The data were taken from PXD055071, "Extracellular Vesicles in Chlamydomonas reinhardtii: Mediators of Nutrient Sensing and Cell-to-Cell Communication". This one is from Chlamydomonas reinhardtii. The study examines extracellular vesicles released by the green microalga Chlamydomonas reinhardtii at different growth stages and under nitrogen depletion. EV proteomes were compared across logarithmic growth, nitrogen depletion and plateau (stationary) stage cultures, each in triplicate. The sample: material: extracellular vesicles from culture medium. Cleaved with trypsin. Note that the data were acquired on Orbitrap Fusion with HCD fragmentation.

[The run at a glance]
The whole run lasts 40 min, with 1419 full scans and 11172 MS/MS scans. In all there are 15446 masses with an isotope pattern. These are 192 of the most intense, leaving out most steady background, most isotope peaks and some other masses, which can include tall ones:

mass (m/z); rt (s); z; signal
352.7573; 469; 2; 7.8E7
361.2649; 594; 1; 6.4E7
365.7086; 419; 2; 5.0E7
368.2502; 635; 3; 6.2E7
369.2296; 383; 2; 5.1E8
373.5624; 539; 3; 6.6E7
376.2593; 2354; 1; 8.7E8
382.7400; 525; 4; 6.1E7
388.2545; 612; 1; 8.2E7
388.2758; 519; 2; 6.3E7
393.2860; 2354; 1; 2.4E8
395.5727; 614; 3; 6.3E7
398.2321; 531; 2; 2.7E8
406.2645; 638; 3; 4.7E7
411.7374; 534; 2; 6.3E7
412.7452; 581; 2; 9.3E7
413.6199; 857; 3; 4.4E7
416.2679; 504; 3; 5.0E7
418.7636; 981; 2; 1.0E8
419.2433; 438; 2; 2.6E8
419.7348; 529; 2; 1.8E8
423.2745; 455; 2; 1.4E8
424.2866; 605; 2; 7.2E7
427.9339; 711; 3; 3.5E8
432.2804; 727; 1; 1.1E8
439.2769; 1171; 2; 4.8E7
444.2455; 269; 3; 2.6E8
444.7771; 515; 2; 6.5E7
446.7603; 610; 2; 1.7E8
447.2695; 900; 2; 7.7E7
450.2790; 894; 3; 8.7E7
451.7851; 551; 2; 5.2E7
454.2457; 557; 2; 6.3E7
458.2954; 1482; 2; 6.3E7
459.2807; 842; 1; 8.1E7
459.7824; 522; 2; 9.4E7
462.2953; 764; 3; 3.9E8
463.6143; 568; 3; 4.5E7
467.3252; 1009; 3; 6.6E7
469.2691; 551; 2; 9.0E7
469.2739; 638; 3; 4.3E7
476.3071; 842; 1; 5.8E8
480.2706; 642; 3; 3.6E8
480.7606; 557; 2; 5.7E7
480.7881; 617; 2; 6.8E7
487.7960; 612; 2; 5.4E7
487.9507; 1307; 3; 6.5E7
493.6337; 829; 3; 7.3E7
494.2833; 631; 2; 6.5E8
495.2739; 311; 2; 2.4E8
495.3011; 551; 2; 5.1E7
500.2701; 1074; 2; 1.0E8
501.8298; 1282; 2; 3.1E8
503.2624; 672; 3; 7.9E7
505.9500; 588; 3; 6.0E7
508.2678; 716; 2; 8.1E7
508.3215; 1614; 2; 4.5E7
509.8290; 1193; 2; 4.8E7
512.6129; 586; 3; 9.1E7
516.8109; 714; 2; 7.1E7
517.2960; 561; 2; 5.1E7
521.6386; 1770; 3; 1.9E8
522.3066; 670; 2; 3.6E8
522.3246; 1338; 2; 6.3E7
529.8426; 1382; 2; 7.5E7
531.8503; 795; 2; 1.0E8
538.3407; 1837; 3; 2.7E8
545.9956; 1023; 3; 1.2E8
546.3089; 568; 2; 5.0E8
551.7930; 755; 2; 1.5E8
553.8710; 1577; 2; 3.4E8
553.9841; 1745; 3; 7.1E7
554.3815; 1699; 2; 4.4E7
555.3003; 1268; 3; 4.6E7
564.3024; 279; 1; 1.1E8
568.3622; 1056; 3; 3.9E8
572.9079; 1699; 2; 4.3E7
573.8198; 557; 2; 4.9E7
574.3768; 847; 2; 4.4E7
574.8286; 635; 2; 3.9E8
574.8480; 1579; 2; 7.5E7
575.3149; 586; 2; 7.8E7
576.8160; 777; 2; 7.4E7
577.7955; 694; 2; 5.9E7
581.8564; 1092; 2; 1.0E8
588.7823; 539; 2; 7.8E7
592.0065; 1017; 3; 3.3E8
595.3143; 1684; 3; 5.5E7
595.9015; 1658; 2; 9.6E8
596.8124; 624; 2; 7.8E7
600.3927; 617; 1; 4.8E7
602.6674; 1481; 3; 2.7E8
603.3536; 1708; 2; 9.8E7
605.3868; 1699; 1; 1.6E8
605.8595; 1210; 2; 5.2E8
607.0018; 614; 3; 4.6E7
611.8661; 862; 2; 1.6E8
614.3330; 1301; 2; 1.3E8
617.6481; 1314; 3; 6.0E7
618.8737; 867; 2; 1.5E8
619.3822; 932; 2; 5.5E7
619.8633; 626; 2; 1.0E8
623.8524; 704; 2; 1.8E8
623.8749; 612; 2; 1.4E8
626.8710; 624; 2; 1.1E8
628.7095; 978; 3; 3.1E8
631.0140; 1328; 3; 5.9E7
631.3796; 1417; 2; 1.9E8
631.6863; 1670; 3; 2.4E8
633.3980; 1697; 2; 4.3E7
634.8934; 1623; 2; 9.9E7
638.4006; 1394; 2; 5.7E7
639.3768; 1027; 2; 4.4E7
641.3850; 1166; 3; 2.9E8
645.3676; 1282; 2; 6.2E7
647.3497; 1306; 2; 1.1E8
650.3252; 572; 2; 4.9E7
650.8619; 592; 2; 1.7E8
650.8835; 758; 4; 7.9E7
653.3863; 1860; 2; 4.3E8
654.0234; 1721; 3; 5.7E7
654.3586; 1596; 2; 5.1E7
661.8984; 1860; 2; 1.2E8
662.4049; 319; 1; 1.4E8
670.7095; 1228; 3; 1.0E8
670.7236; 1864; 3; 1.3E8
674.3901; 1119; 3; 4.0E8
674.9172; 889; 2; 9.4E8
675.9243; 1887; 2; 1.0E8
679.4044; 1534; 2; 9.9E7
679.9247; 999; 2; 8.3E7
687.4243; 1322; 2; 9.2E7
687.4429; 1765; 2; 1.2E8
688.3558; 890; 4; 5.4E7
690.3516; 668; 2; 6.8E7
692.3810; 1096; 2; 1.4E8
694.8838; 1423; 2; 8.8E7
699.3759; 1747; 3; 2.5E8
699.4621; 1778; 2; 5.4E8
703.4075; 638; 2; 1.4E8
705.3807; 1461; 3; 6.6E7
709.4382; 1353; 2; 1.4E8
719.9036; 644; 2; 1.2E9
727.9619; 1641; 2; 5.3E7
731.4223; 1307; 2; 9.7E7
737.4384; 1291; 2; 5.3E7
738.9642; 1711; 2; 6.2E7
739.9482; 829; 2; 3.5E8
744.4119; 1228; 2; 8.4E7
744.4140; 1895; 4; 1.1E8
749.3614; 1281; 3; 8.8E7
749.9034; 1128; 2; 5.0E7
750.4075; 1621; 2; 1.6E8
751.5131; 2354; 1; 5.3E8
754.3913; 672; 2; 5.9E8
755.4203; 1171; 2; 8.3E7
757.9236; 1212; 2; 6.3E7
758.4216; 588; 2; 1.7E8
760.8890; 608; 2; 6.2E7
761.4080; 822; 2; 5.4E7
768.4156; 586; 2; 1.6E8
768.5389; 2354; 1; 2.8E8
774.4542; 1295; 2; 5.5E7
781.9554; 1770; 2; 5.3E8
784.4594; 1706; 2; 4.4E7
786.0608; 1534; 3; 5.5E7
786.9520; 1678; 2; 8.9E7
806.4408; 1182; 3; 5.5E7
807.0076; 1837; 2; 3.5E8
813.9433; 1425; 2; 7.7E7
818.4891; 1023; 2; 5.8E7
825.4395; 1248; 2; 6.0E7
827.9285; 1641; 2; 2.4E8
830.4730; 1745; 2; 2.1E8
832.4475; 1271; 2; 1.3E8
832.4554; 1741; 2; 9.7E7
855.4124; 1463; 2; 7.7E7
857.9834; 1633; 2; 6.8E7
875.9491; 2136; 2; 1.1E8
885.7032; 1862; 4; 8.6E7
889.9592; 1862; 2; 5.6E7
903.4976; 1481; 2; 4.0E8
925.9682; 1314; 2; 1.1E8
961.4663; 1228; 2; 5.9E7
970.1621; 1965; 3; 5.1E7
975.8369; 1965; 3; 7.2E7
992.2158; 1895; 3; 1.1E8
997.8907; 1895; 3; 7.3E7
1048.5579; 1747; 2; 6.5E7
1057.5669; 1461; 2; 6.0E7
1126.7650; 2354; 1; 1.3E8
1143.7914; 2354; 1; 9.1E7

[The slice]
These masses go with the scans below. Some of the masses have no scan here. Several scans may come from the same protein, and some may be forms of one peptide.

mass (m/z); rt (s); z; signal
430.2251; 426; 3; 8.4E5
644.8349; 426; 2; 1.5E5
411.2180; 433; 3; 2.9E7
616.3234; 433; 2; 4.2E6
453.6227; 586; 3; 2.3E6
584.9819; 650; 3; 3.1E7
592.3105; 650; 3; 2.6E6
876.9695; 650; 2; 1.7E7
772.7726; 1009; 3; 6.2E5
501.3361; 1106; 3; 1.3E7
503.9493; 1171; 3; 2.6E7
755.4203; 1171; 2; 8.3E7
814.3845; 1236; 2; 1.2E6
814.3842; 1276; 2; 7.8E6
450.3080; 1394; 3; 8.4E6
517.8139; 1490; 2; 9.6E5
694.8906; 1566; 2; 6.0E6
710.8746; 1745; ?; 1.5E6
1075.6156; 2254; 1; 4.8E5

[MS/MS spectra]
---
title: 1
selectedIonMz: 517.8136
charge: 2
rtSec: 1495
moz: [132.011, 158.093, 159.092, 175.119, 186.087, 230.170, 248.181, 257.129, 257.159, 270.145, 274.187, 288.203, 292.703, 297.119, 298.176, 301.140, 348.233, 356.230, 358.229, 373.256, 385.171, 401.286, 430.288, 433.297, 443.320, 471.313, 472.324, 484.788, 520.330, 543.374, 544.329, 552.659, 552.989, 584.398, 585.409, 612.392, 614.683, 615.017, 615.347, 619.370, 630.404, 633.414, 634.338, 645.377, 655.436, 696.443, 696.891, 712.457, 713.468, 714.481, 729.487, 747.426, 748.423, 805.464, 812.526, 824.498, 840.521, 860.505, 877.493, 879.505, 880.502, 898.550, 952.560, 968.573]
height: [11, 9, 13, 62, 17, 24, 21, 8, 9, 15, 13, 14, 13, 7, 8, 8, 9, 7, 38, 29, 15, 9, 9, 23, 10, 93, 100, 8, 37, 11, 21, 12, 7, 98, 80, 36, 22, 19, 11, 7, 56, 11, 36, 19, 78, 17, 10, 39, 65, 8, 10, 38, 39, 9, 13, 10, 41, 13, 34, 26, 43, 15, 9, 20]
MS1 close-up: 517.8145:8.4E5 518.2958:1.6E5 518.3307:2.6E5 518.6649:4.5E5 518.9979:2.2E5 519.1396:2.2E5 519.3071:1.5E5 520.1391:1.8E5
Marked peaks:
| m/z | ion |
|---|---|
| 175.119 | y1 +R |
| 288.203 | y2 +L |
| 401.286 | y3 +L |
| 748.423 | y6 +AFE |
| 358.229 | b2 +[+229.1629]-GA |
| 634.338 | b4 +FE |
| 747.426 | b5 +L |
| 860.505 | b6 +L |
| 158.093 | y1-NH3 |
| 257.159 | y4-NH3(2+) |
| 230.170 | cleaved tag |
Rank 1: [+229.1629]-GAFELLR
P(correct): 95%
Protein: Galactokinase (CHLRE_17g732300v5, A0A2K3CR25)
Probably mixed in: [+229.1629]-QILAGQQIVVVR, 3+, precursor 518.33. Ions: y2 274.187, y3 373.256, b2 471.313, y4 472.324, b3 584.398, y5 585.409, b4 655.436, b5 712.457, y6 713.468, y8 898.550, b7 968.573

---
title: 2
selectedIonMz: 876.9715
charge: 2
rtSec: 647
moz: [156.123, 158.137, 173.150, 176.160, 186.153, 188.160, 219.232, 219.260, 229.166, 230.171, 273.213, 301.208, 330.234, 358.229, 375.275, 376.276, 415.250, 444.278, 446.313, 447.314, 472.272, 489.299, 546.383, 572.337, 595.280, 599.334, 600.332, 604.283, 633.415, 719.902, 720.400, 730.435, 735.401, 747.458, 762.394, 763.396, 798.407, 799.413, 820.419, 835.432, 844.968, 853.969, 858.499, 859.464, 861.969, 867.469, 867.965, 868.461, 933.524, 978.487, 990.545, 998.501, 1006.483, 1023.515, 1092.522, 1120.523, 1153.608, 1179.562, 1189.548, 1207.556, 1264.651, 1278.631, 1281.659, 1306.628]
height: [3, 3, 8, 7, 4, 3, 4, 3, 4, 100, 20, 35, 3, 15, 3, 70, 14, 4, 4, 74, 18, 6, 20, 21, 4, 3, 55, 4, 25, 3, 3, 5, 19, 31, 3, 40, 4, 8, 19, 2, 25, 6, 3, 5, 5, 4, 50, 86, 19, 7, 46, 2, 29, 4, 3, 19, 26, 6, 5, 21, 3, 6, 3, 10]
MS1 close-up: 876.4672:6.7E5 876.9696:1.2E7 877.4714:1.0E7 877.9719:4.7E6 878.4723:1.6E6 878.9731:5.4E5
Marked peaks:
| m/z | ion |
|---|---|
| 376.276 | y1 +K[+229.1629] |
| 447.314 | y2 +A |
| 546.383 | y3 +V |
| 633.415 | y4 +S |
| 747.458 | y5 +N |
| 933.524 | y7 +GE |
| 990.545 | y8 +G |
| 1153.608 | y9 +Y |
| 1281.659 | y10 +Q |
| 301.208 | b1 +[+229.1629]-A |
| 358.229 | b2 +G |
| 415.250 | b3 +G |
| 472.272 | b4 +G |
| 600.332 | b5 +Q |
| 763.396 | b6 +Y |
| 820.419 | b7 +G |
| 1006.483 | b9 +GE |
| 1120.523 | b10 +N |
| 1207.556 | b11 +S |
| 1306.628 | b12 +V |
| 730.435 | y5-NH3 |
| 1264.651 | y10-NH3 |
| 1189.548 | b11-H2O |
| 273.213 | a1 |
| 330.234 | a2 |
| 444.278 | a4 |
| 572.337 | a5 |
| 735.401 | a6 |
| 978.487 | a9 |
| 1092.522 | a10 |
| 1179.562 | a11 |
| 1278.631 | a12 |
| 867.965 | prec-H2O(2+) |
| 868.461 | prec-NH3(2+) |
| 230.171 | cleaved tag |
Rank 1: [+229.1629]-AGGGQYGGENSVAK[+229.1629]
P(correct): 99%
Protein: Uncharacterized protein (CHLRE_13g577352v5, A0A2K3D081)

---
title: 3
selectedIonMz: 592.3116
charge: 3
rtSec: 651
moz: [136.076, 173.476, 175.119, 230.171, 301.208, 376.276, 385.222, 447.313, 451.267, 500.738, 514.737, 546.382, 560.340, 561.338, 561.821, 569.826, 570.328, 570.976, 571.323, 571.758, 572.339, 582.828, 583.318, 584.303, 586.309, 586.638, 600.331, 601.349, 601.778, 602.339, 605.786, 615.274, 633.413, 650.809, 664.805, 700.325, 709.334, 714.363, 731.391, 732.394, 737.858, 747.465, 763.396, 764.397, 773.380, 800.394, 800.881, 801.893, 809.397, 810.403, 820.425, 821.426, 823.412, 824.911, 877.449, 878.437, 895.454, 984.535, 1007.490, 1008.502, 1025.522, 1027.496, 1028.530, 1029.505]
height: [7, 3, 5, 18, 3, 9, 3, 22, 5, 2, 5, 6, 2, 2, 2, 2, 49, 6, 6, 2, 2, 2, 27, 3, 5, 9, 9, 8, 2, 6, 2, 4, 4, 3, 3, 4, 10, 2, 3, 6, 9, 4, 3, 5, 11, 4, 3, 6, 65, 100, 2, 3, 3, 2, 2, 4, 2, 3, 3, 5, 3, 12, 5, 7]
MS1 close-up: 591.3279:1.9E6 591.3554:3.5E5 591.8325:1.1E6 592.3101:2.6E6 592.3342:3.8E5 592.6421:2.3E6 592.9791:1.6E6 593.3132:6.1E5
Against scan 2, this peptide measures about 21.98 Da heavier. Shared peaks include scan 2's b5, b6, b7, y1, y2, y3, y4 and y5.
Marked peaks:
| m/z | ion |
|---|---|
| 376.276 | y1 +K[+229.1629] |
| 447.313 | y2 +A |
| 546.382 | y3 +V |
| 633.413 | y4 +S |
| 747.465 | y5 +N |
| 737.858 | y13(2+) |
| 301.208 | b1 +[+229.1629]-A |
| 600.331 | b5 |
| 763.396 | b6 +Y |
| 820.425 | b7 +G |
| 877.449 | b8 +G |
| 572.339 | a5 |
| 586.309 | prec-H2O(3+) |
| 586.638 | prec-NH3(3+) |
| 136.076 | Imm-Y |
| 230.171 | cleaved tag |
Rank 1: [+229.1629]-AGGGQYGGENSVAK[+229.1629] + a sodium ion in place of a proton (+21.982 Da) (site open)
P(correct): 90%
Protein: Uncharacterized protein (CHLRE_13g577352v5, A0A2K3D081)

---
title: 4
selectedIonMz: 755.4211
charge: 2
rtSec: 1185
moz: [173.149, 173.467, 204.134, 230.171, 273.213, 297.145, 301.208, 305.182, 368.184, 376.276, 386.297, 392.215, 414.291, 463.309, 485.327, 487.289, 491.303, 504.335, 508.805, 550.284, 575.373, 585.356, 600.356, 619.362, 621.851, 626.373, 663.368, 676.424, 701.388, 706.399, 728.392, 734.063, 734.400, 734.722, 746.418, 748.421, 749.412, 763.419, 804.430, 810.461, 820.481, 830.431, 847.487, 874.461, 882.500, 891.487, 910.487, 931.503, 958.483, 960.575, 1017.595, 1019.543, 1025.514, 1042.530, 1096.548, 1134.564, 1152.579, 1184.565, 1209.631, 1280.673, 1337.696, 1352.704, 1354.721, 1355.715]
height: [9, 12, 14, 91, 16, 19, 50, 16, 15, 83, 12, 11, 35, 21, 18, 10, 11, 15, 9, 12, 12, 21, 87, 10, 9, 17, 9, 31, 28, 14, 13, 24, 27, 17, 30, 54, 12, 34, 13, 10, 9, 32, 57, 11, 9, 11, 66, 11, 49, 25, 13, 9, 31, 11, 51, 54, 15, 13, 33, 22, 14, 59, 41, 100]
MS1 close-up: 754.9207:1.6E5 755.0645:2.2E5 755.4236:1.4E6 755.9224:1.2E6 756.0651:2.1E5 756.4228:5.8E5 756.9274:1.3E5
Marked peaks:
| m/z | ion |
|---|---|
| 376.276 | y1 +K[+229.1629] |
| 491.303 | y2 +D |
| 619.362 | y3 +Q |
| 706.399 | y4 +S |
| 763.419 | y5 +G |
| 910.487 | y6 +F |
| 1025.514 | y7 +D |
| 1096.548 | y8 +A |
| 1209.631 | y9 +I |
| 301.208 | b1 +[+229.1629]-A |
| 414.291 | b2 +I |
| 485.327 | b3 +A |
| 600.356 | b4 +D |
| 891.487 | b7 +FGS |
| 1019.543 | b8 +Q |
| 1134.564 | b9 +D |
| 273.213 | a1 |
| 386.297 | a2 |
| 746.418 | prec-H2O(2+) |
| 230.171 | cleaved tag |
Rank 1: [+229.1629]-AIADFGSQDK[+229.1629]
P(correct): 99%
Protein: Oxygen-evolving enhancer protein 2, chloroplastic (PSBP, P11471)

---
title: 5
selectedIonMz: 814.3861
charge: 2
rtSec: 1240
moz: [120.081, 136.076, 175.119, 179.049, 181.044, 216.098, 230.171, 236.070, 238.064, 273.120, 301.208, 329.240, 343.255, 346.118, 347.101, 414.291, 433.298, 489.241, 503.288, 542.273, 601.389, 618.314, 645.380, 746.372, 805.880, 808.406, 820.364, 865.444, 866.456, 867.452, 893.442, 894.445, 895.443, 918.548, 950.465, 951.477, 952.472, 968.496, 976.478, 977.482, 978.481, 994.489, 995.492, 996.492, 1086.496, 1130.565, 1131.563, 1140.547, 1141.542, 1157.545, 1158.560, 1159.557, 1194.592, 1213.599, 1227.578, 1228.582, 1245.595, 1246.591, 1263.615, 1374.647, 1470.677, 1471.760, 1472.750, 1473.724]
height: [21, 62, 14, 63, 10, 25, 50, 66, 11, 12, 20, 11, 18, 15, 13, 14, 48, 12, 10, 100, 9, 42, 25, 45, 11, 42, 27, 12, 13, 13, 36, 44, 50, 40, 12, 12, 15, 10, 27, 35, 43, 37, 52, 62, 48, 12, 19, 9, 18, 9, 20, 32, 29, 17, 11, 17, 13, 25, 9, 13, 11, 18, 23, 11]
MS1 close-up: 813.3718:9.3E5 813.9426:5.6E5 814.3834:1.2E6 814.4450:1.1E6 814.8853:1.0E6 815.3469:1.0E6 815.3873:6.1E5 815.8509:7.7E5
Marked peaks:
| m/z | ion |
|---|---|
| 175.119 | y1 +R |
| 542.273 | y4 +FGY |
| 820.364 | y6 +YN[+0.9840] |
| 329.240 | b1 +[+229.1629]-V |
| 808.406 | b5 |
| 1086.496 | b7 +YN[+0.9840] |
| 120.081 | Imm-F |
| 136.076 | Imm-Y |
| 230.171 | cleaved tag |
Rank 1: [+229.1629]-VNSYDYN[+0.9840]FGYR
P(correct): 35%
Close rivals: anything else, probability 65%
Protein: Uncharacterized protein (CHLRE_13g577352v5, A0A2K3D081), if the peptide is right

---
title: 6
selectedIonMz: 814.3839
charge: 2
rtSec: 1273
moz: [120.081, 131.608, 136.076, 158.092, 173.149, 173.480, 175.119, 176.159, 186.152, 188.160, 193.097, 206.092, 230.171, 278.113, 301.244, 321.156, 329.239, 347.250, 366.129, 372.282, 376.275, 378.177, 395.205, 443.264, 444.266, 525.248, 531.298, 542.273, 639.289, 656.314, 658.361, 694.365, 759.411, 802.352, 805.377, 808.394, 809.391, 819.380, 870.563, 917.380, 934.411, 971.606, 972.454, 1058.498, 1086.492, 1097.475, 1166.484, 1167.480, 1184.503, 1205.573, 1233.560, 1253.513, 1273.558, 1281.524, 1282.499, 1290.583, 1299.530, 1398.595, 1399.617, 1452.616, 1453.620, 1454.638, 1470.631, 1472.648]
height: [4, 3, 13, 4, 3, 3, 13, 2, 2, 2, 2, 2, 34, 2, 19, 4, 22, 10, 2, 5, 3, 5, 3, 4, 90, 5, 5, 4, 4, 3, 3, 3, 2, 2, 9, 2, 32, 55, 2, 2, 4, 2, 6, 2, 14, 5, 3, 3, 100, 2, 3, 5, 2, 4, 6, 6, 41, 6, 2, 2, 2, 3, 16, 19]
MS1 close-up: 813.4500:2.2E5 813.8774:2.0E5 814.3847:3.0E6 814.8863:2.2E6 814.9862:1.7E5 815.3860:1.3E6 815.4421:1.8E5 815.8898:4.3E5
Marked peaks:
| m/z | ion |
|---|---|
| 175.119 | y1 +R |
| 395.205 | y3 +GY |
| 542.273 | y4 +F |
| 656.314 | y5 +N |
| 819.380 | y6 +Y |
| 934.411 | y7 +D |
| 1097.475 | y8 +Y |
| 1184.503 | y9 +S |
| 1299.530 | y10 +N[+0.9840] |
| 329.239 | b1 +[+229.1629]-V |
| 444.266 | b2 +N[+0.9840] |
| 531.298 | b3 +S |
| 694.365 | b4 +Y |
| 809.391 | b5 +D |
| 972.454 | b6 +Y |
| 1086.492 | b7 +N |
| 1233.560 | b8 +F |
| 1290.583 | b9 +G |
| 158.092 | y1-NH3 |
| 321.156 | y2-NH3 |
| 378.177 | y3-NH3 |
| 525.248 | y4-NH3 |
| 639.289 | y5-NH3 |
| 802.352 | y6-NH3 |
| 917.380 | y7-NH3 |
| 1166.484 | y9-H2O |
| 1167.480 | y9-NH3 |
| 1281.524 | y10-H2O |
| 1282.499 | y10-NH3 |
| 1273.558 | b9-NH3 |
| 301.244 | a1 |
| 1058.498 | a7 |
| 1205.573 | a8 |
| 805.377 | prec-H2O(2+) |
| 278.113 | int(YN) |
| 366.129 | int(N[+0.9840]SY) |
| 120.081 | Imm-F |
| 136.076 | Imm-Y |
| 230.171 | cleaved tag |
Rank 1: [+229.1629]-VN[+0.9840]SYDYNFGYR
P(correct): 99%
Protein: Uncharacterized protein (CHLRE_13g577352v5, A0A2K3D081)

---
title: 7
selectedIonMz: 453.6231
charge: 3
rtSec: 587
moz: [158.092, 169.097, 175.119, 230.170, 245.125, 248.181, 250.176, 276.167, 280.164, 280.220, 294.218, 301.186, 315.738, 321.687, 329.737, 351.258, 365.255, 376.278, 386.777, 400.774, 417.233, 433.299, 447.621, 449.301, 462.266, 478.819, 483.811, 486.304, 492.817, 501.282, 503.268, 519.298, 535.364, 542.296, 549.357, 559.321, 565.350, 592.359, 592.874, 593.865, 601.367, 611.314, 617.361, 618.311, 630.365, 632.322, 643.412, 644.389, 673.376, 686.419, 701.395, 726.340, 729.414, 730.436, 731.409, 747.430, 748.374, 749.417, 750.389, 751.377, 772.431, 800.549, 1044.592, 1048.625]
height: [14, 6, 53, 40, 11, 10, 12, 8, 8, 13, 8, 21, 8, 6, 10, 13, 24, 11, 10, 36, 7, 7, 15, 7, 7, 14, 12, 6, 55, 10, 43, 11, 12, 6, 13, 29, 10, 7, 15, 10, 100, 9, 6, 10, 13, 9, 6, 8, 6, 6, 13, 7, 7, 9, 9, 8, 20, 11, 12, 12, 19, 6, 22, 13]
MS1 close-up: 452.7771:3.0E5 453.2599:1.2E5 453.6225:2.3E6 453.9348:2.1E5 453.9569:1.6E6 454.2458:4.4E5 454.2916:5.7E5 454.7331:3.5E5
Marked peaks:
| m/z | ion |
|---|---|
| 175.119 | y1 +R |
| 462.266 | y4 +SIS |
| 559.321 | y5 +P |
| 280.164 | y5(2+) |
| 701.395 | y7 +AA |
| 772.431 | y8 +A |
| 294.218 | b1(2+) +[+229.1629]-K[+229.1629] |
| 329.737 | b2(2+) +A |
| 365.255 | b3(2+) +A |
| 400.774 | b4(2+) +A |
| 449.301 | b5(2+) +P |
| 492.817 | b6(2+) +S |
| 549.357 | b7(2+) +I |
| 592.874 | b8(2+) +S |
| 158.092 | y1-NH3 |
| 245.125 | y2-NH3 |
| 542.296 | y5-NH3 |
| 483.811 | b6-H2O(2+) |
| 447.621 | prec-H2O(3+) |
| 230.170 | cleaved tag |
Rank 1: [+229.1629]-K[+229.1629]AAAPSISR
P(correct): 99%
Protein: transketolase (CHLRE_02g080200v5, A8IAN1)

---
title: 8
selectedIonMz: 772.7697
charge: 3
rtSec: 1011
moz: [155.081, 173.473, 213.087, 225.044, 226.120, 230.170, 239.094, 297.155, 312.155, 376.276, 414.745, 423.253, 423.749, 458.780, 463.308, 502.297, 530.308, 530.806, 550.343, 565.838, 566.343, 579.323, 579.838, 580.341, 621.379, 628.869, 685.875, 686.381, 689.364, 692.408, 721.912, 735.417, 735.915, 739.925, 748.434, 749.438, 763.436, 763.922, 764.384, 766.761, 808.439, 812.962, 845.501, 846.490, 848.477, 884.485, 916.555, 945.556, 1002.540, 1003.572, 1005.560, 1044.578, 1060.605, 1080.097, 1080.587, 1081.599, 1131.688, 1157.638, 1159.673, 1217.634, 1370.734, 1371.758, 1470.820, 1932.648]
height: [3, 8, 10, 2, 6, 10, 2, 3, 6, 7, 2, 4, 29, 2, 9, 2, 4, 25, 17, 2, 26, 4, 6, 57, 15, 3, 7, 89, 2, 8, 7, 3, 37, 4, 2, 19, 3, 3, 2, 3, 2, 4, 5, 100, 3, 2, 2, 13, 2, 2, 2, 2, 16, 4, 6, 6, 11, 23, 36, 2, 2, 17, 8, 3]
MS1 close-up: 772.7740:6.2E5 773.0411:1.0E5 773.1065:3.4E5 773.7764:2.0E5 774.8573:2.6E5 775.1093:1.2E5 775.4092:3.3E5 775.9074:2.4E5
Marked peaks:
| m/z | ion |
|---|---|
| 376.276 | y1 +K[+229.1629] |
| 463.308 | y2 +S |
| 550.343 | y3 +S |
| 621.379 | y4 +A |
| 692.408 | y5 +A |
| 749.438 | y6 +G |
| 846.490 | y7 +P |
| 423.749 | y7(2+) |
| 945.556 | y8 +V |
| 1157.638 | y10 +PD |
| 579.323 | y10(2+) |
| 916.555 | b4 |
| 458.780 | b4(2+) |
| 502.297 | b5(2+) +S |
| 1060.605 | b6 +G |
| 530.806 | b6(2+) |
| 1159.673 | b7 +V |
| 580.341 | b7(2+) |
| 628.869 | b8(2+) +P |
| 1371.758 | b9 +D |
| 686.381 | b9(2+) |
| 1470.820 | b10 +V |
| 735.915 | b10(2+) |
| 848.477 | b13(2+) +PGA |
| 414.745 | b3-NH3(2+) |
| 155.081 | int(PG) |
| 213.087 | int(PD) |
| 226.120 | int(PGA) |
| 297.155 | int(PGAA) |
| 312.155 | int(VPD) |
| 230.170 | cleaved tag |
Rank 1: [+229.1629]-EK[+229.1629]EASGVPDVPGAASSK[+229.1629]
P(correct): 99%
Protein: Calcium sensing receptor (CaS, Q75T33)

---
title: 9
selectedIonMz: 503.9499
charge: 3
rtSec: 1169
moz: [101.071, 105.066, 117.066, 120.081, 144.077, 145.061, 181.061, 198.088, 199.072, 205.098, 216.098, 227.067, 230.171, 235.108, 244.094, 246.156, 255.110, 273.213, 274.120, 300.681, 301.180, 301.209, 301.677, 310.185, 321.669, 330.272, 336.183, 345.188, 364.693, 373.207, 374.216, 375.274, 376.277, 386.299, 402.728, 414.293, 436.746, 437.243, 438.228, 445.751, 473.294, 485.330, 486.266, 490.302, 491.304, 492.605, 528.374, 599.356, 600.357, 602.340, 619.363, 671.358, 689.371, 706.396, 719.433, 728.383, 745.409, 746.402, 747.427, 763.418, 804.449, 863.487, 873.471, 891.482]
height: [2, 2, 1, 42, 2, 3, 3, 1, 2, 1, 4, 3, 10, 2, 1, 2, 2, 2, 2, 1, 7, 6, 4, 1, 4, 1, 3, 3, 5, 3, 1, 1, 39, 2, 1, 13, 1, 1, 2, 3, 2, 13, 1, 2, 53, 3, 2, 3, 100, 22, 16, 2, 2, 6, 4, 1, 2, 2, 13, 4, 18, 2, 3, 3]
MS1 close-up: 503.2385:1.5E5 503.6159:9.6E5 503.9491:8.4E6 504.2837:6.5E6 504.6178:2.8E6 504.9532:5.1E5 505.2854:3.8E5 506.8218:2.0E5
Same neutral mass as scan 4, at another charge and at about the same time. Recurring here: scan 4's b3, b4, b7, y1, y2, y3, y4 and y5.
Marked peaks:
| m/z | ion |
|---|---|
| 376.277 | y1 +K[+229.1629] |
| 491.304 | y2 +D |
| 246.156 | y2(2+) |
| 619.363 | y3 +Q |
| 310.185 | y3(2+) |
| 706.396 | y4 +S |
| 763.418 | y5 +G |
| 301.209 | b1 +[+229.1629]-A |
| 414.293 | b2 +I |
| 485.330 | b3 +A |
| 600.357 | b4 +D |
| 747.427 | b5 +F |
| 804.449 | b6 +G |
| 891.482 | b7 +S |
| 473.294 | y2-H2O |
| 602.340 | y3-NH3 |
| 301.180 | y3-H2O(2+) |
| 689.371 | y4-NH3 |
| 345.188 | y4-NH3(2+) |
| 745.409 | y5-H2O |
| 373.207 | y5-H2O(2+) |
| 873.471 | b7-H2O |
| 273.213 | a1 |
| 386.299 | a2 |
| 719.433 | a5 |
| 863.487 | a7 |
| 117.066 | int(GS-CO) |
| 145.061 | int(GS) |
| 198.088 | int(SQ-H2O) |
| 205.098 | int(FG) |
| 216.098 | int(SQ) |
| 244.094 | int(QD) |
| 101.071 | Imm-Q |
| 120.081 | Imm-F |
| 230.171 | cleaved tag |
Rank 1: [+229.1629]-AIADFGSQDK[+229.1629]
P(correct): 99%
Protein: Oxygen-evolving enhancer protein 2, chloroplastic (PSBP, P11471)

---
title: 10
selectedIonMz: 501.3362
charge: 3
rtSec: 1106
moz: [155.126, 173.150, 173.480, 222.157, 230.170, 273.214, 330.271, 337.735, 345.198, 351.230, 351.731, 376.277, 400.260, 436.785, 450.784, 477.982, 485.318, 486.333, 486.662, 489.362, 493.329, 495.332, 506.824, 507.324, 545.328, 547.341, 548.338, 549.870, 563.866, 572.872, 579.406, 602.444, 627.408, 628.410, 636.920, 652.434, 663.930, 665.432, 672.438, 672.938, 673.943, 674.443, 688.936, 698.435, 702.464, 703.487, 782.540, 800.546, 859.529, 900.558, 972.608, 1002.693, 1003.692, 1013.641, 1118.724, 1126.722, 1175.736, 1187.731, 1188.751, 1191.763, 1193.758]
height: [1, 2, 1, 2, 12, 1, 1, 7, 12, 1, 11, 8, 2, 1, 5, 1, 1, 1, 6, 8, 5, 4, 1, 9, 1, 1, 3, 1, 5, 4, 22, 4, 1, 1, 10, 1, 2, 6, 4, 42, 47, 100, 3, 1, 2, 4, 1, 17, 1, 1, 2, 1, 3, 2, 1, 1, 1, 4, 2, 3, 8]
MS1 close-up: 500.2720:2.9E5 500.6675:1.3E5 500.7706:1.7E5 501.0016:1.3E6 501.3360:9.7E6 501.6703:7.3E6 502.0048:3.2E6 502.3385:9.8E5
Marked peaks:
| m/z | ion |
|---|---|
| 376.277 | y1 +K[+229.1629] |
| 489.362 | y2 +I |
| 602.444 | y3 +L |
| 703.487 | y4 +T |
| 800.546 | y5 +P |
| 579.406 | y6(2+) +K[+229.1629] |
| 345.198 | b1 +[+229.1629]-D |
| 351.731 | b2(2+) +K[+229.1629] |
| 400.260 | b3(2+) +P |
| 900.558 | b4 +T |
| 450.784 | b4(2+) |
| 1013.641 | b5 +L |
| 507.324 | b5(2+) |
| 1126.722 | b6 +I |
| 563.866 | b6(2+) |
| 782.540 | y5-H2O |
| 495.332 | prec-H2O(3+) |
| 230.170 | cleaved tag |
Rank 1: [+229.1629]-DK[+229.1629]PTLIK[+229.1629]
P(correct): 99%
Protein: transketolase (CHLRE_02g080200v5, A8IAN1)

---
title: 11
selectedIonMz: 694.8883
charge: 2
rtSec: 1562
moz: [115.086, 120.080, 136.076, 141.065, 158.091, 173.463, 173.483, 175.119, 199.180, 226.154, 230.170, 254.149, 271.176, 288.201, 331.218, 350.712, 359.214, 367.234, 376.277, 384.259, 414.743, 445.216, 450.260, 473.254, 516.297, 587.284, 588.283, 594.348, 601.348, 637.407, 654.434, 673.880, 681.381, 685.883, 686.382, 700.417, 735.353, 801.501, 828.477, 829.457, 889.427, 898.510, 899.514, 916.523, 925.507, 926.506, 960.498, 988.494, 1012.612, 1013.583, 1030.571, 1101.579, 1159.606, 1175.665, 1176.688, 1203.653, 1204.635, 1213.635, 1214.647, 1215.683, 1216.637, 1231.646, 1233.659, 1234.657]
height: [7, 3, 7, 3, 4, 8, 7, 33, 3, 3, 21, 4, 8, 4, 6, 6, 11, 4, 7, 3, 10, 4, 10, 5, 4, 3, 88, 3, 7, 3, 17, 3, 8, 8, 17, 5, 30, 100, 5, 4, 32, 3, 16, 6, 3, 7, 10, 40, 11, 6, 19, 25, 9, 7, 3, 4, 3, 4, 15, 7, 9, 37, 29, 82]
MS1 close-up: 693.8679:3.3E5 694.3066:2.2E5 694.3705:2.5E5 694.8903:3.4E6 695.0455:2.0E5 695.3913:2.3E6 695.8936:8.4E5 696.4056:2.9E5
Marked peaks:
| m/z | ion |
|---|---|
| 175.119 | y1 +R |
| 288.201 | y2 +L |
| 654.434 | y6 |
| 801.501 | y7 +F |
| 916.523 | y8 +D |
| 1030.571 | y9 +N |
| 359.214 | b1 +[+229.1629]-E |
| 473.254 | b2 +N |
| 588.283 | b3 +D |
| 735.353 | b4 +F |
| 889.427 | b6 +PG |
| 988.494 | b7 +V |
| 1101.579 | b8 +I |
| 158.091 | y1-NH3 |
| 271.176 | y2-NH3 |
| 384.259 | y3-NH3 |
| 637.407 | y6-NH3 |
| 898.510 | y8-H2O |
| 331.218 | a1 |
| 960.498 | a7 |
| 685.883 | prec-H2O(2+) |
| 686.382 | prec-NH3(2+) |
| 254.149 | int(PGV) |
| 367.234 | int(PGVI) |
| 120.080 | Imm-F |
| 230.170 | cleaved tag |
Rank 1: [+229.1629]-ENDFPGVILR
P(correct): 99%
Protein: Oxygen-evolving enhancer protein 2, chloroplastic (PSBP, P11471)

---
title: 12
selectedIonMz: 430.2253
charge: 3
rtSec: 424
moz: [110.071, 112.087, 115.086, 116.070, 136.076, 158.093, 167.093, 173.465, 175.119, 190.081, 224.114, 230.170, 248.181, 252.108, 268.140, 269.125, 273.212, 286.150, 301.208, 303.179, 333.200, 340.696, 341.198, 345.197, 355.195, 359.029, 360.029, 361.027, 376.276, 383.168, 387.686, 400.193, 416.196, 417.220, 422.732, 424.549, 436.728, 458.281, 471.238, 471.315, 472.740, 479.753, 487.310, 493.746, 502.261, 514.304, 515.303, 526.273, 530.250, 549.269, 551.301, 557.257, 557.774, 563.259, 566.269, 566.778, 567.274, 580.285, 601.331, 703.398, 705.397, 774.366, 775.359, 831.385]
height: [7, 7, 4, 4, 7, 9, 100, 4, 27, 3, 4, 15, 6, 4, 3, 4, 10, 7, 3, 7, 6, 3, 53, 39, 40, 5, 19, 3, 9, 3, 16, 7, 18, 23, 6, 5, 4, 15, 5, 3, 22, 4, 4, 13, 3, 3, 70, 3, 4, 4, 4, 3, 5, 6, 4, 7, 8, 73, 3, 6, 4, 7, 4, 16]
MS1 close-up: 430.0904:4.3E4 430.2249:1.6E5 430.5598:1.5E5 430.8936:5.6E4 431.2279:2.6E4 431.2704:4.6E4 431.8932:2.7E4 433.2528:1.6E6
Marked peaks:
| m/z | ion |
|---|---|
| 175.119 | y1 +R |
| 303.179 | y2 +Q |
| 417.220 | y3 +N |
| 580.285 | y4 +Y |
| 774.366 | y5 +H[+57.0215] |
| 387.686 | y5(2+) |
| 831.385 | y6 +G |
| 416.196 | y6(2+) |
| 472.740 | y7(2+) +I |
| 345.197 | b1 +[+229.1629]-D |
| 458.281 | b2 +I |
| 515.303 | b3 +G |
| 355.195 | b4(2+) +H[+57.0215] |
| 436.728 | b5(2+) +Y |
| 493.746 | b6(2+) +N |
| 557.774 | b7(2+) +Q |
| 158.093 | y1-NH3 |
| 286.150 | y2-NH3 |
| 400.193 | y3-NH3 |
| 563.259 | y4-NH3 |
| 549.269 | b7-NH3(2+) |
| 487.310 | a3 |
| 424.549 | prec-NH3(3+) |
| 224.114 | int(GH[+57.0215]-CO) |
| 252.108 | int(GH[+57.0215]) |
| 110.071 | Imm-H |
| 112.087 | Imm-R-NH3 |
| 136.076 | Imm-Y |
| 230.170 | cleaved tag |
Rank 1: [+229.1629]-DIGH[+57.0215]YNQR
P(correct): 90%
Protein: Uncharacterized protein (CHLRE_13g577352v5, A0A2K3D081)

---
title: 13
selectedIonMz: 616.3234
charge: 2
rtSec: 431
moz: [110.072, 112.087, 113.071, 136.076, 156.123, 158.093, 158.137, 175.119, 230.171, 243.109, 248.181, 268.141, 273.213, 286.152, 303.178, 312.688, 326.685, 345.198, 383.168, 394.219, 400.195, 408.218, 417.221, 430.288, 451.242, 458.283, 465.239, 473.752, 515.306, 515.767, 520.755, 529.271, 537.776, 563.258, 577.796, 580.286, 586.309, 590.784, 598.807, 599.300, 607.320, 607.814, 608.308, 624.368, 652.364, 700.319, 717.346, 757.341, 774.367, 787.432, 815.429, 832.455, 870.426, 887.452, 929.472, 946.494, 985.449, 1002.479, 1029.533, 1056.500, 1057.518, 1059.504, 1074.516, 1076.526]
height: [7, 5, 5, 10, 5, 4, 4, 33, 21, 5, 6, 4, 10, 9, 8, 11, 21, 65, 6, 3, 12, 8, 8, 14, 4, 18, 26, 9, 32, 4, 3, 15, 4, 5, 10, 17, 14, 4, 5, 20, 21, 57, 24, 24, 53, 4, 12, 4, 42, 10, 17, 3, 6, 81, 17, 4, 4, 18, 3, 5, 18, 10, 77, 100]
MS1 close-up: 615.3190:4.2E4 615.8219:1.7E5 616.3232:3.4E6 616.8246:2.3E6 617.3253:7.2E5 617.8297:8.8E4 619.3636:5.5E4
Compared with scan 12, the neutral mass is about 57.02 Da lighter. Recurring here: scan 12's b1, b2, b3, y1, y2, y3 and y4. Shifted by that mass, divided by the ion's charge: scan 12's b4(2+) to 326.685, b5(2+) to 408.218, b6(2+) to 465.239, b7(2+) to 529.271, y5 to 717.346.
Marked peaks:
| m/z | ion |
|---|---|
| 175.119 | y1 +R |
| 303.178 | y2 +Q |
| 417.221 | y3 +N |
| 580.286 | y4 +Y |
| 717.346 | y5 +H |
| 774.367 | y6 +G |
| 887.452 | y7 +I |
| 345.198 | b1 +[+229.1629]-D |
| 458.283 | b2 +I |
| 515.306 | b3 +G |
| 652.364 | b4 +H |
| 326.685 | b4(2+) |
| 815.429 | b5 +Y |
| 408.218 | b5(2+) |
| 929.472 | b6 +N |
| 465.239 | b6(2+) |
| 529.271 | b7(2+) +Q |
| 158.093 | y1-NH3 |
| 286.152 | y2-NH3 |
| 400.195 | y3-NH3 |
| 563.258 | y4-NH3 |
| 700.319 | y5-NH3 |
| 757.341 | y6-NH3 |
| 870.426 | y7-NH3 |
| 520.755 | b7-NH3(2+) |
| 430.288 | a2 |
| 624.368 | a4 |
| 787.432 | a5 |
| 607.320 | prec-H2O(2+) |
| 607.814 | prec-NH3(2+) |
| 243.109 | int(NQ) |
| 110.072 | Imm-H |
| 112.087 | Imm-R-NH3 |
| 136.076 | Imm-Y |
| 230.171 | cleaved tag |
Rank 1: [+229.1629]-DIGHYNQR
P(correct): 99%
Protein: Uncharacterized protein (CHLRE_13g577352v5, A0A2K3D081)

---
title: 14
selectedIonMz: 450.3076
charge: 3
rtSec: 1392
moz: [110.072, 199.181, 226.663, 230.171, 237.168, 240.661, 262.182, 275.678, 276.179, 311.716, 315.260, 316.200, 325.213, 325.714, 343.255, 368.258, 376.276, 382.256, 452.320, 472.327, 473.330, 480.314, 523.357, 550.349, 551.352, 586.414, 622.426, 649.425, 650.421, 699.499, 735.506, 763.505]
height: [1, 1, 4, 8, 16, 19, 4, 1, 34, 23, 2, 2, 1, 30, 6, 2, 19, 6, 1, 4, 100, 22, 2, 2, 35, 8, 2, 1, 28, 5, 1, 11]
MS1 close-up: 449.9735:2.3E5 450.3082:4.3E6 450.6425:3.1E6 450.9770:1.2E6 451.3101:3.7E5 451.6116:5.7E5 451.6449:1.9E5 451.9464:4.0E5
Marked peaks:
| m/z | ion |
|---|---|
| 376.276 | y1 +K[+229.1629] |
| 473.330 | y2 +P |
| 237.168 | y2(2+) |
| 586.414 | y3 +L |
| 699.499 | y4 +L |
| 343.255 | b1 +[+229.1629]-I |
| 480.314 | b2 +H |
| 240.661 | b2(2+) |
| 551.352 | b3 +A |
| 276.179 | b3(2+) |
| 650.421 | b4 +V |
| 325.714 | b4(2+) |
| 763.505 | b5 +L |
| 382.256 | b5(2+) |
| 315.260 | a1 |
| 452.320 | a2 |
| 523.357 | a3 |
| 622.426 | a4 |
| 735.506 | a5 |
| 110.072 | Imm-H |
| 230.171 | cleaved tag |
Rank 1: [+229.1629]-IHAVLLPK[+229.1629]
P(correct): 99%
Protein: Histone H2A (H2A-II, P50567)

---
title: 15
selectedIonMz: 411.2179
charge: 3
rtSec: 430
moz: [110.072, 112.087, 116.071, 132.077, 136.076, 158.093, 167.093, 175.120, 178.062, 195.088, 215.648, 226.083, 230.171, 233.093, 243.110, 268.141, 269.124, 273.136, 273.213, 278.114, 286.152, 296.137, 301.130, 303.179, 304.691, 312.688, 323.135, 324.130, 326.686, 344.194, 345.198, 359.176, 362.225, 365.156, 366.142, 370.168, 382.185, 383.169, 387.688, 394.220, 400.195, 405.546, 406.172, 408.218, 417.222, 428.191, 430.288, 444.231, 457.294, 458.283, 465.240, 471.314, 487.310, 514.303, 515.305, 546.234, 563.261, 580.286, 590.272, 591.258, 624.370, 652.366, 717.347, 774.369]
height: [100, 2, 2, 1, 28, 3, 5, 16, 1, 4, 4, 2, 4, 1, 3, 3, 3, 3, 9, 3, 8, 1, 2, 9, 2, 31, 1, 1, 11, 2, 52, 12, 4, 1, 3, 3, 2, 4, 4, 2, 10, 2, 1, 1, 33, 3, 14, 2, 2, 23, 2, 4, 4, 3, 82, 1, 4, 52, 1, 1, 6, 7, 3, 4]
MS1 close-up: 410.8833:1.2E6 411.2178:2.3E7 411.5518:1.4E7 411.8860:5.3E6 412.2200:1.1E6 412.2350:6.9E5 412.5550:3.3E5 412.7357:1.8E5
The same neutral mass as scan 13, at another charge and at about the same time. Recurring here: that scan's b5(2+), b6(2+), y1, y2, y3, y4, y5 and y6.
Marked peaks:
| m/z | ion |
|---|---|
| 175.120 | y1 +R |
| 303.179 | y2 +Q |
| 417.222 | y3 +N |
| 580.286 | y4 +Y |
| 717.347 | y5 +H |
| 359.176 | y5(2+) |
| 774.369 | y6 +G |
| 387.688 | y6(2+) |
| 444.231 | y7(2+) +I |
| 345.198 | b1 +[+229.1629]-D |
| 458.283 | b2 +I |
| 515.305 | b3 +G |
| 652.366 | b4 +H |
| 326.686 | b4(2+) |
| 408.218 | b5(2+) +Y |
| 465.240 | b6(2+) +N |
| 158.093 | y1-NH3 |
| 286.152 | y2-NH3 |
| 400.195 | y3-NH3 |
| 563.261 | y4-NH3 |
| 430.288 | a2 |
| 487.310 | a3 |
| 624.370 | a4 |
| 405.546 | prec-NH3(3+) |
| 167.093 | int(GH-CO) |
| 195.088 | int(GH) |
| 243.110 | int(NQ) |
| 273.136 | int(HY-CO) |
| 278.114 | int(YN) |
| 301.130 | int(HY) |
| 406.172 | int(YNQ) |
| 110.072 | Imm-H |
| 112.087 | Imm-R-NH3 |
| 136.076 | Imm-Y |
| 230.171 | cleaved tag |
Rank 1: [+229.1629]-DIGHYNQR
P(correct): 99%
Protein: Uncharacterized protein (CHLRE_13g577352v5, A0A2K3D081)

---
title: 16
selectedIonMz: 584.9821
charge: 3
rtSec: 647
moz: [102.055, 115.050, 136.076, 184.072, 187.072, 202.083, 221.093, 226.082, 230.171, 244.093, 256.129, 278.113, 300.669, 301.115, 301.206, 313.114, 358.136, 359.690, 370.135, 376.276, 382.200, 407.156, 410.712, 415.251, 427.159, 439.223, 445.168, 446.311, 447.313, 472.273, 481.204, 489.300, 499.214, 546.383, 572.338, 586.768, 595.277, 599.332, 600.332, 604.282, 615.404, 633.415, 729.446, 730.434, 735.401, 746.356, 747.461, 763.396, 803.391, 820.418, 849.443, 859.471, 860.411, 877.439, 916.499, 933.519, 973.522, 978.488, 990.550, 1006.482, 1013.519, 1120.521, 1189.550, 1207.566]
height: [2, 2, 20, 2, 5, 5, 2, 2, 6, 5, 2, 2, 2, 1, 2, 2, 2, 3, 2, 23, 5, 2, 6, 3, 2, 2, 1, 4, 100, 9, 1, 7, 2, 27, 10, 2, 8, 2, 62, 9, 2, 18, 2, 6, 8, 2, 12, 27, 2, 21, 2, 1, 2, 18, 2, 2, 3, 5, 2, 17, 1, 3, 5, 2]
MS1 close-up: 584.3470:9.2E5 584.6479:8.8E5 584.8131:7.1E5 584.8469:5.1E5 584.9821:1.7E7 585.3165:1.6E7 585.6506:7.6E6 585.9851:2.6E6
The same neutral mass as scan 2, in a different charge state and at about the same time. The peaks in common include scan 2's b11, y1, y2, y3, y4, y5, y7 and y8.
Marked peaks:
| m/z | ion |
|---|---|
| 376.276 | y1 +K[+229.1629] |
| 447.313 | y2 +A |
| 546.383 | y3 +V |
| 633.415 | y4 +S |
| 747.461 | y5 +N |
| 933.519 | y7 +GE |
| 990.550 | y8 +G |
| 301.206 | b1 +[+229.1629]-A |
| 415.251 | b3 +GG |
| 472.273 | b4 +G |
| 600.332 | b5 +Q |
| 763.396 | b6 +Y |
| 820.418 | b7 +G |
| 877.439 | b8 +G |
| 1006.482 | b9 +E |
| 1120.521 | b10 +N |
| 1207.566 | b11 +S |
| 615.404 | y4-H2O |
| 729.446 | y5-H2O |
| 730.434 | y5-NH3 |
| 859.471 | y6-NH3 |
| 916.499 | y7-NH3 |
| 973.522 | y8-NH3 |
| 803.391 | b7-NH3 |
| 860.411 | b8-NH3 |
| 1189.550 | b11-H2O |
| 572.338 | a5 |
| 735.401 | a6 |
| 849.443 | a8 |
| 978.488 | a9 |
| 115.050 | int(GG) |
| 184.072 | int(NS-H2O) |
| 187.072 | int(GE) |
| 202.083 | int(NS) |
| 221.093 | int(YG) |
| 226.082 | int(EN-H2O) |
| 244.093 | int(EN) |
| 278.113 | int(YGG) |
| 301.115 | int(GEN) |
| 358.136 | int(GGEN) |
| 407.156 | int(YGGE) |
| 102.055 | Imm-E |
| 136.076 | Imm-Y |
| 230.171 | cleaved tag |
Rank 1: [+229.1629]-AGGGQYGGENSVAK[+229.1629]
P(correct): 99%
Protein: Uncharacterized protein (CHLRE_13g577352v5, A0A2K3D081)

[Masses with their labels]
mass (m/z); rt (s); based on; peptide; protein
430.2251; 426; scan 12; [+229.1629]-DIGH[+57.0215]YNQR; Uncharacterized protein (A0A2K3D081)
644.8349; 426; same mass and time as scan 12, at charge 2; [+229.1629]-DIGH[+57.0215]YNQR; Uncharacterized protein (A0A2K3D081)
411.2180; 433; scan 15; [+229.1629]-DIGHYNQR; Uncharacterized protein (A0A2K3D081)
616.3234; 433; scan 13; [+229.1629]-DIGHYNQR; Uncharacterized protein (A0A2K3D081)
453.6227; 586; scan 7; [+229.1629]-K[+229.1629]AAAPSISR; transketolase (A8IAN1)
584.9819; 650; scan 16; [+229.1629]-AGGGQYGGENSVAK[+229.1629]; Uncharacterized protein (A0A2K3D081)
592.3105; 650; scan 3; [+229.1629]-AGGGQYGGENSVAK[+229.1629] plus a sodium ion in place of a proton (+21.982 Da), site not determined; Uncharacterized protein (A0A2K3D081)
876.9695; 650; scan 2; [+229.1629]-AGGGQYGGENSVAK[+229.1629]; Uncharacterized protein (A0A2K3D081)
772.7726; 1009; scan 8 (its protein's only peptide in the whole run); [+229.1629]-EK[+229.1629]EASGVPDVPGAASSK[+229.1629]; CaS (rests on one peptide)
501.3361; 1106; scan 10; [+229.1629]-DK[+229.1629]PTLIK[+229.1629]; transketolase (A8IAN1)
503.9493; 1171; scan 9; [+229.1629]-AIADFGSQDK[+229.1629]; PSBP
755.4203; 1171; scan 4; [+229.1629]-AIADFGSQDK[+229.1629]; PSBP
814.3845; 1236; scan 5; [+229.1629]-VNSYDYN[+0.9840]FGYR (only a guess); Uncharacterized protein (A0A2K3D081), if the peptide is right
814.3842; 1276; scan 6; [+229.1629]-VN[+0.9840]SYDYNFGYR; Uncharacterized protein (A0A2K3D081)
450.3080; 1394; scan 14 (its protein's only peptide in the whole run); [+229.1629]-IHAVLLPK[+229.1629]; H2A-II (rests on one peptide)
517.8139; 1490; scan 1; [+229.1629]-GAFELLR; Galactokinase (A0A2K3CR25)
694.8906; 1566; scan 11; [+229.1629]-ENDFPGVILR; PSBP
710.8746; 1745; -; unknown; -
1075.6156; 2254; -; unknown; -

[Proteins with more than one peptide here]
- Scans 2, 3, 6, 12, 13, 15 and 16: 3 peptides of Uncharacterized protein (CHLRE_13g577352v5, A0A2K3D081). These scans cover residues 632-642 and 1414-1435 of its 1765 residues. Scan 5 may belong here too.
- Scans 4, 9 and 11: 2 peptides of Oxygen-evolving enhancer protein 2, chloroplastic (PSBP, P11471). These scans cover residues 96-105 and 127-136 of its 245 residues.
- Scans 7 and 10: 2 peptides of transketolase (CHLRE_02g080200v5, A8IAN1). These scans cover residues 44-52 and 290-296 of its 718 residues.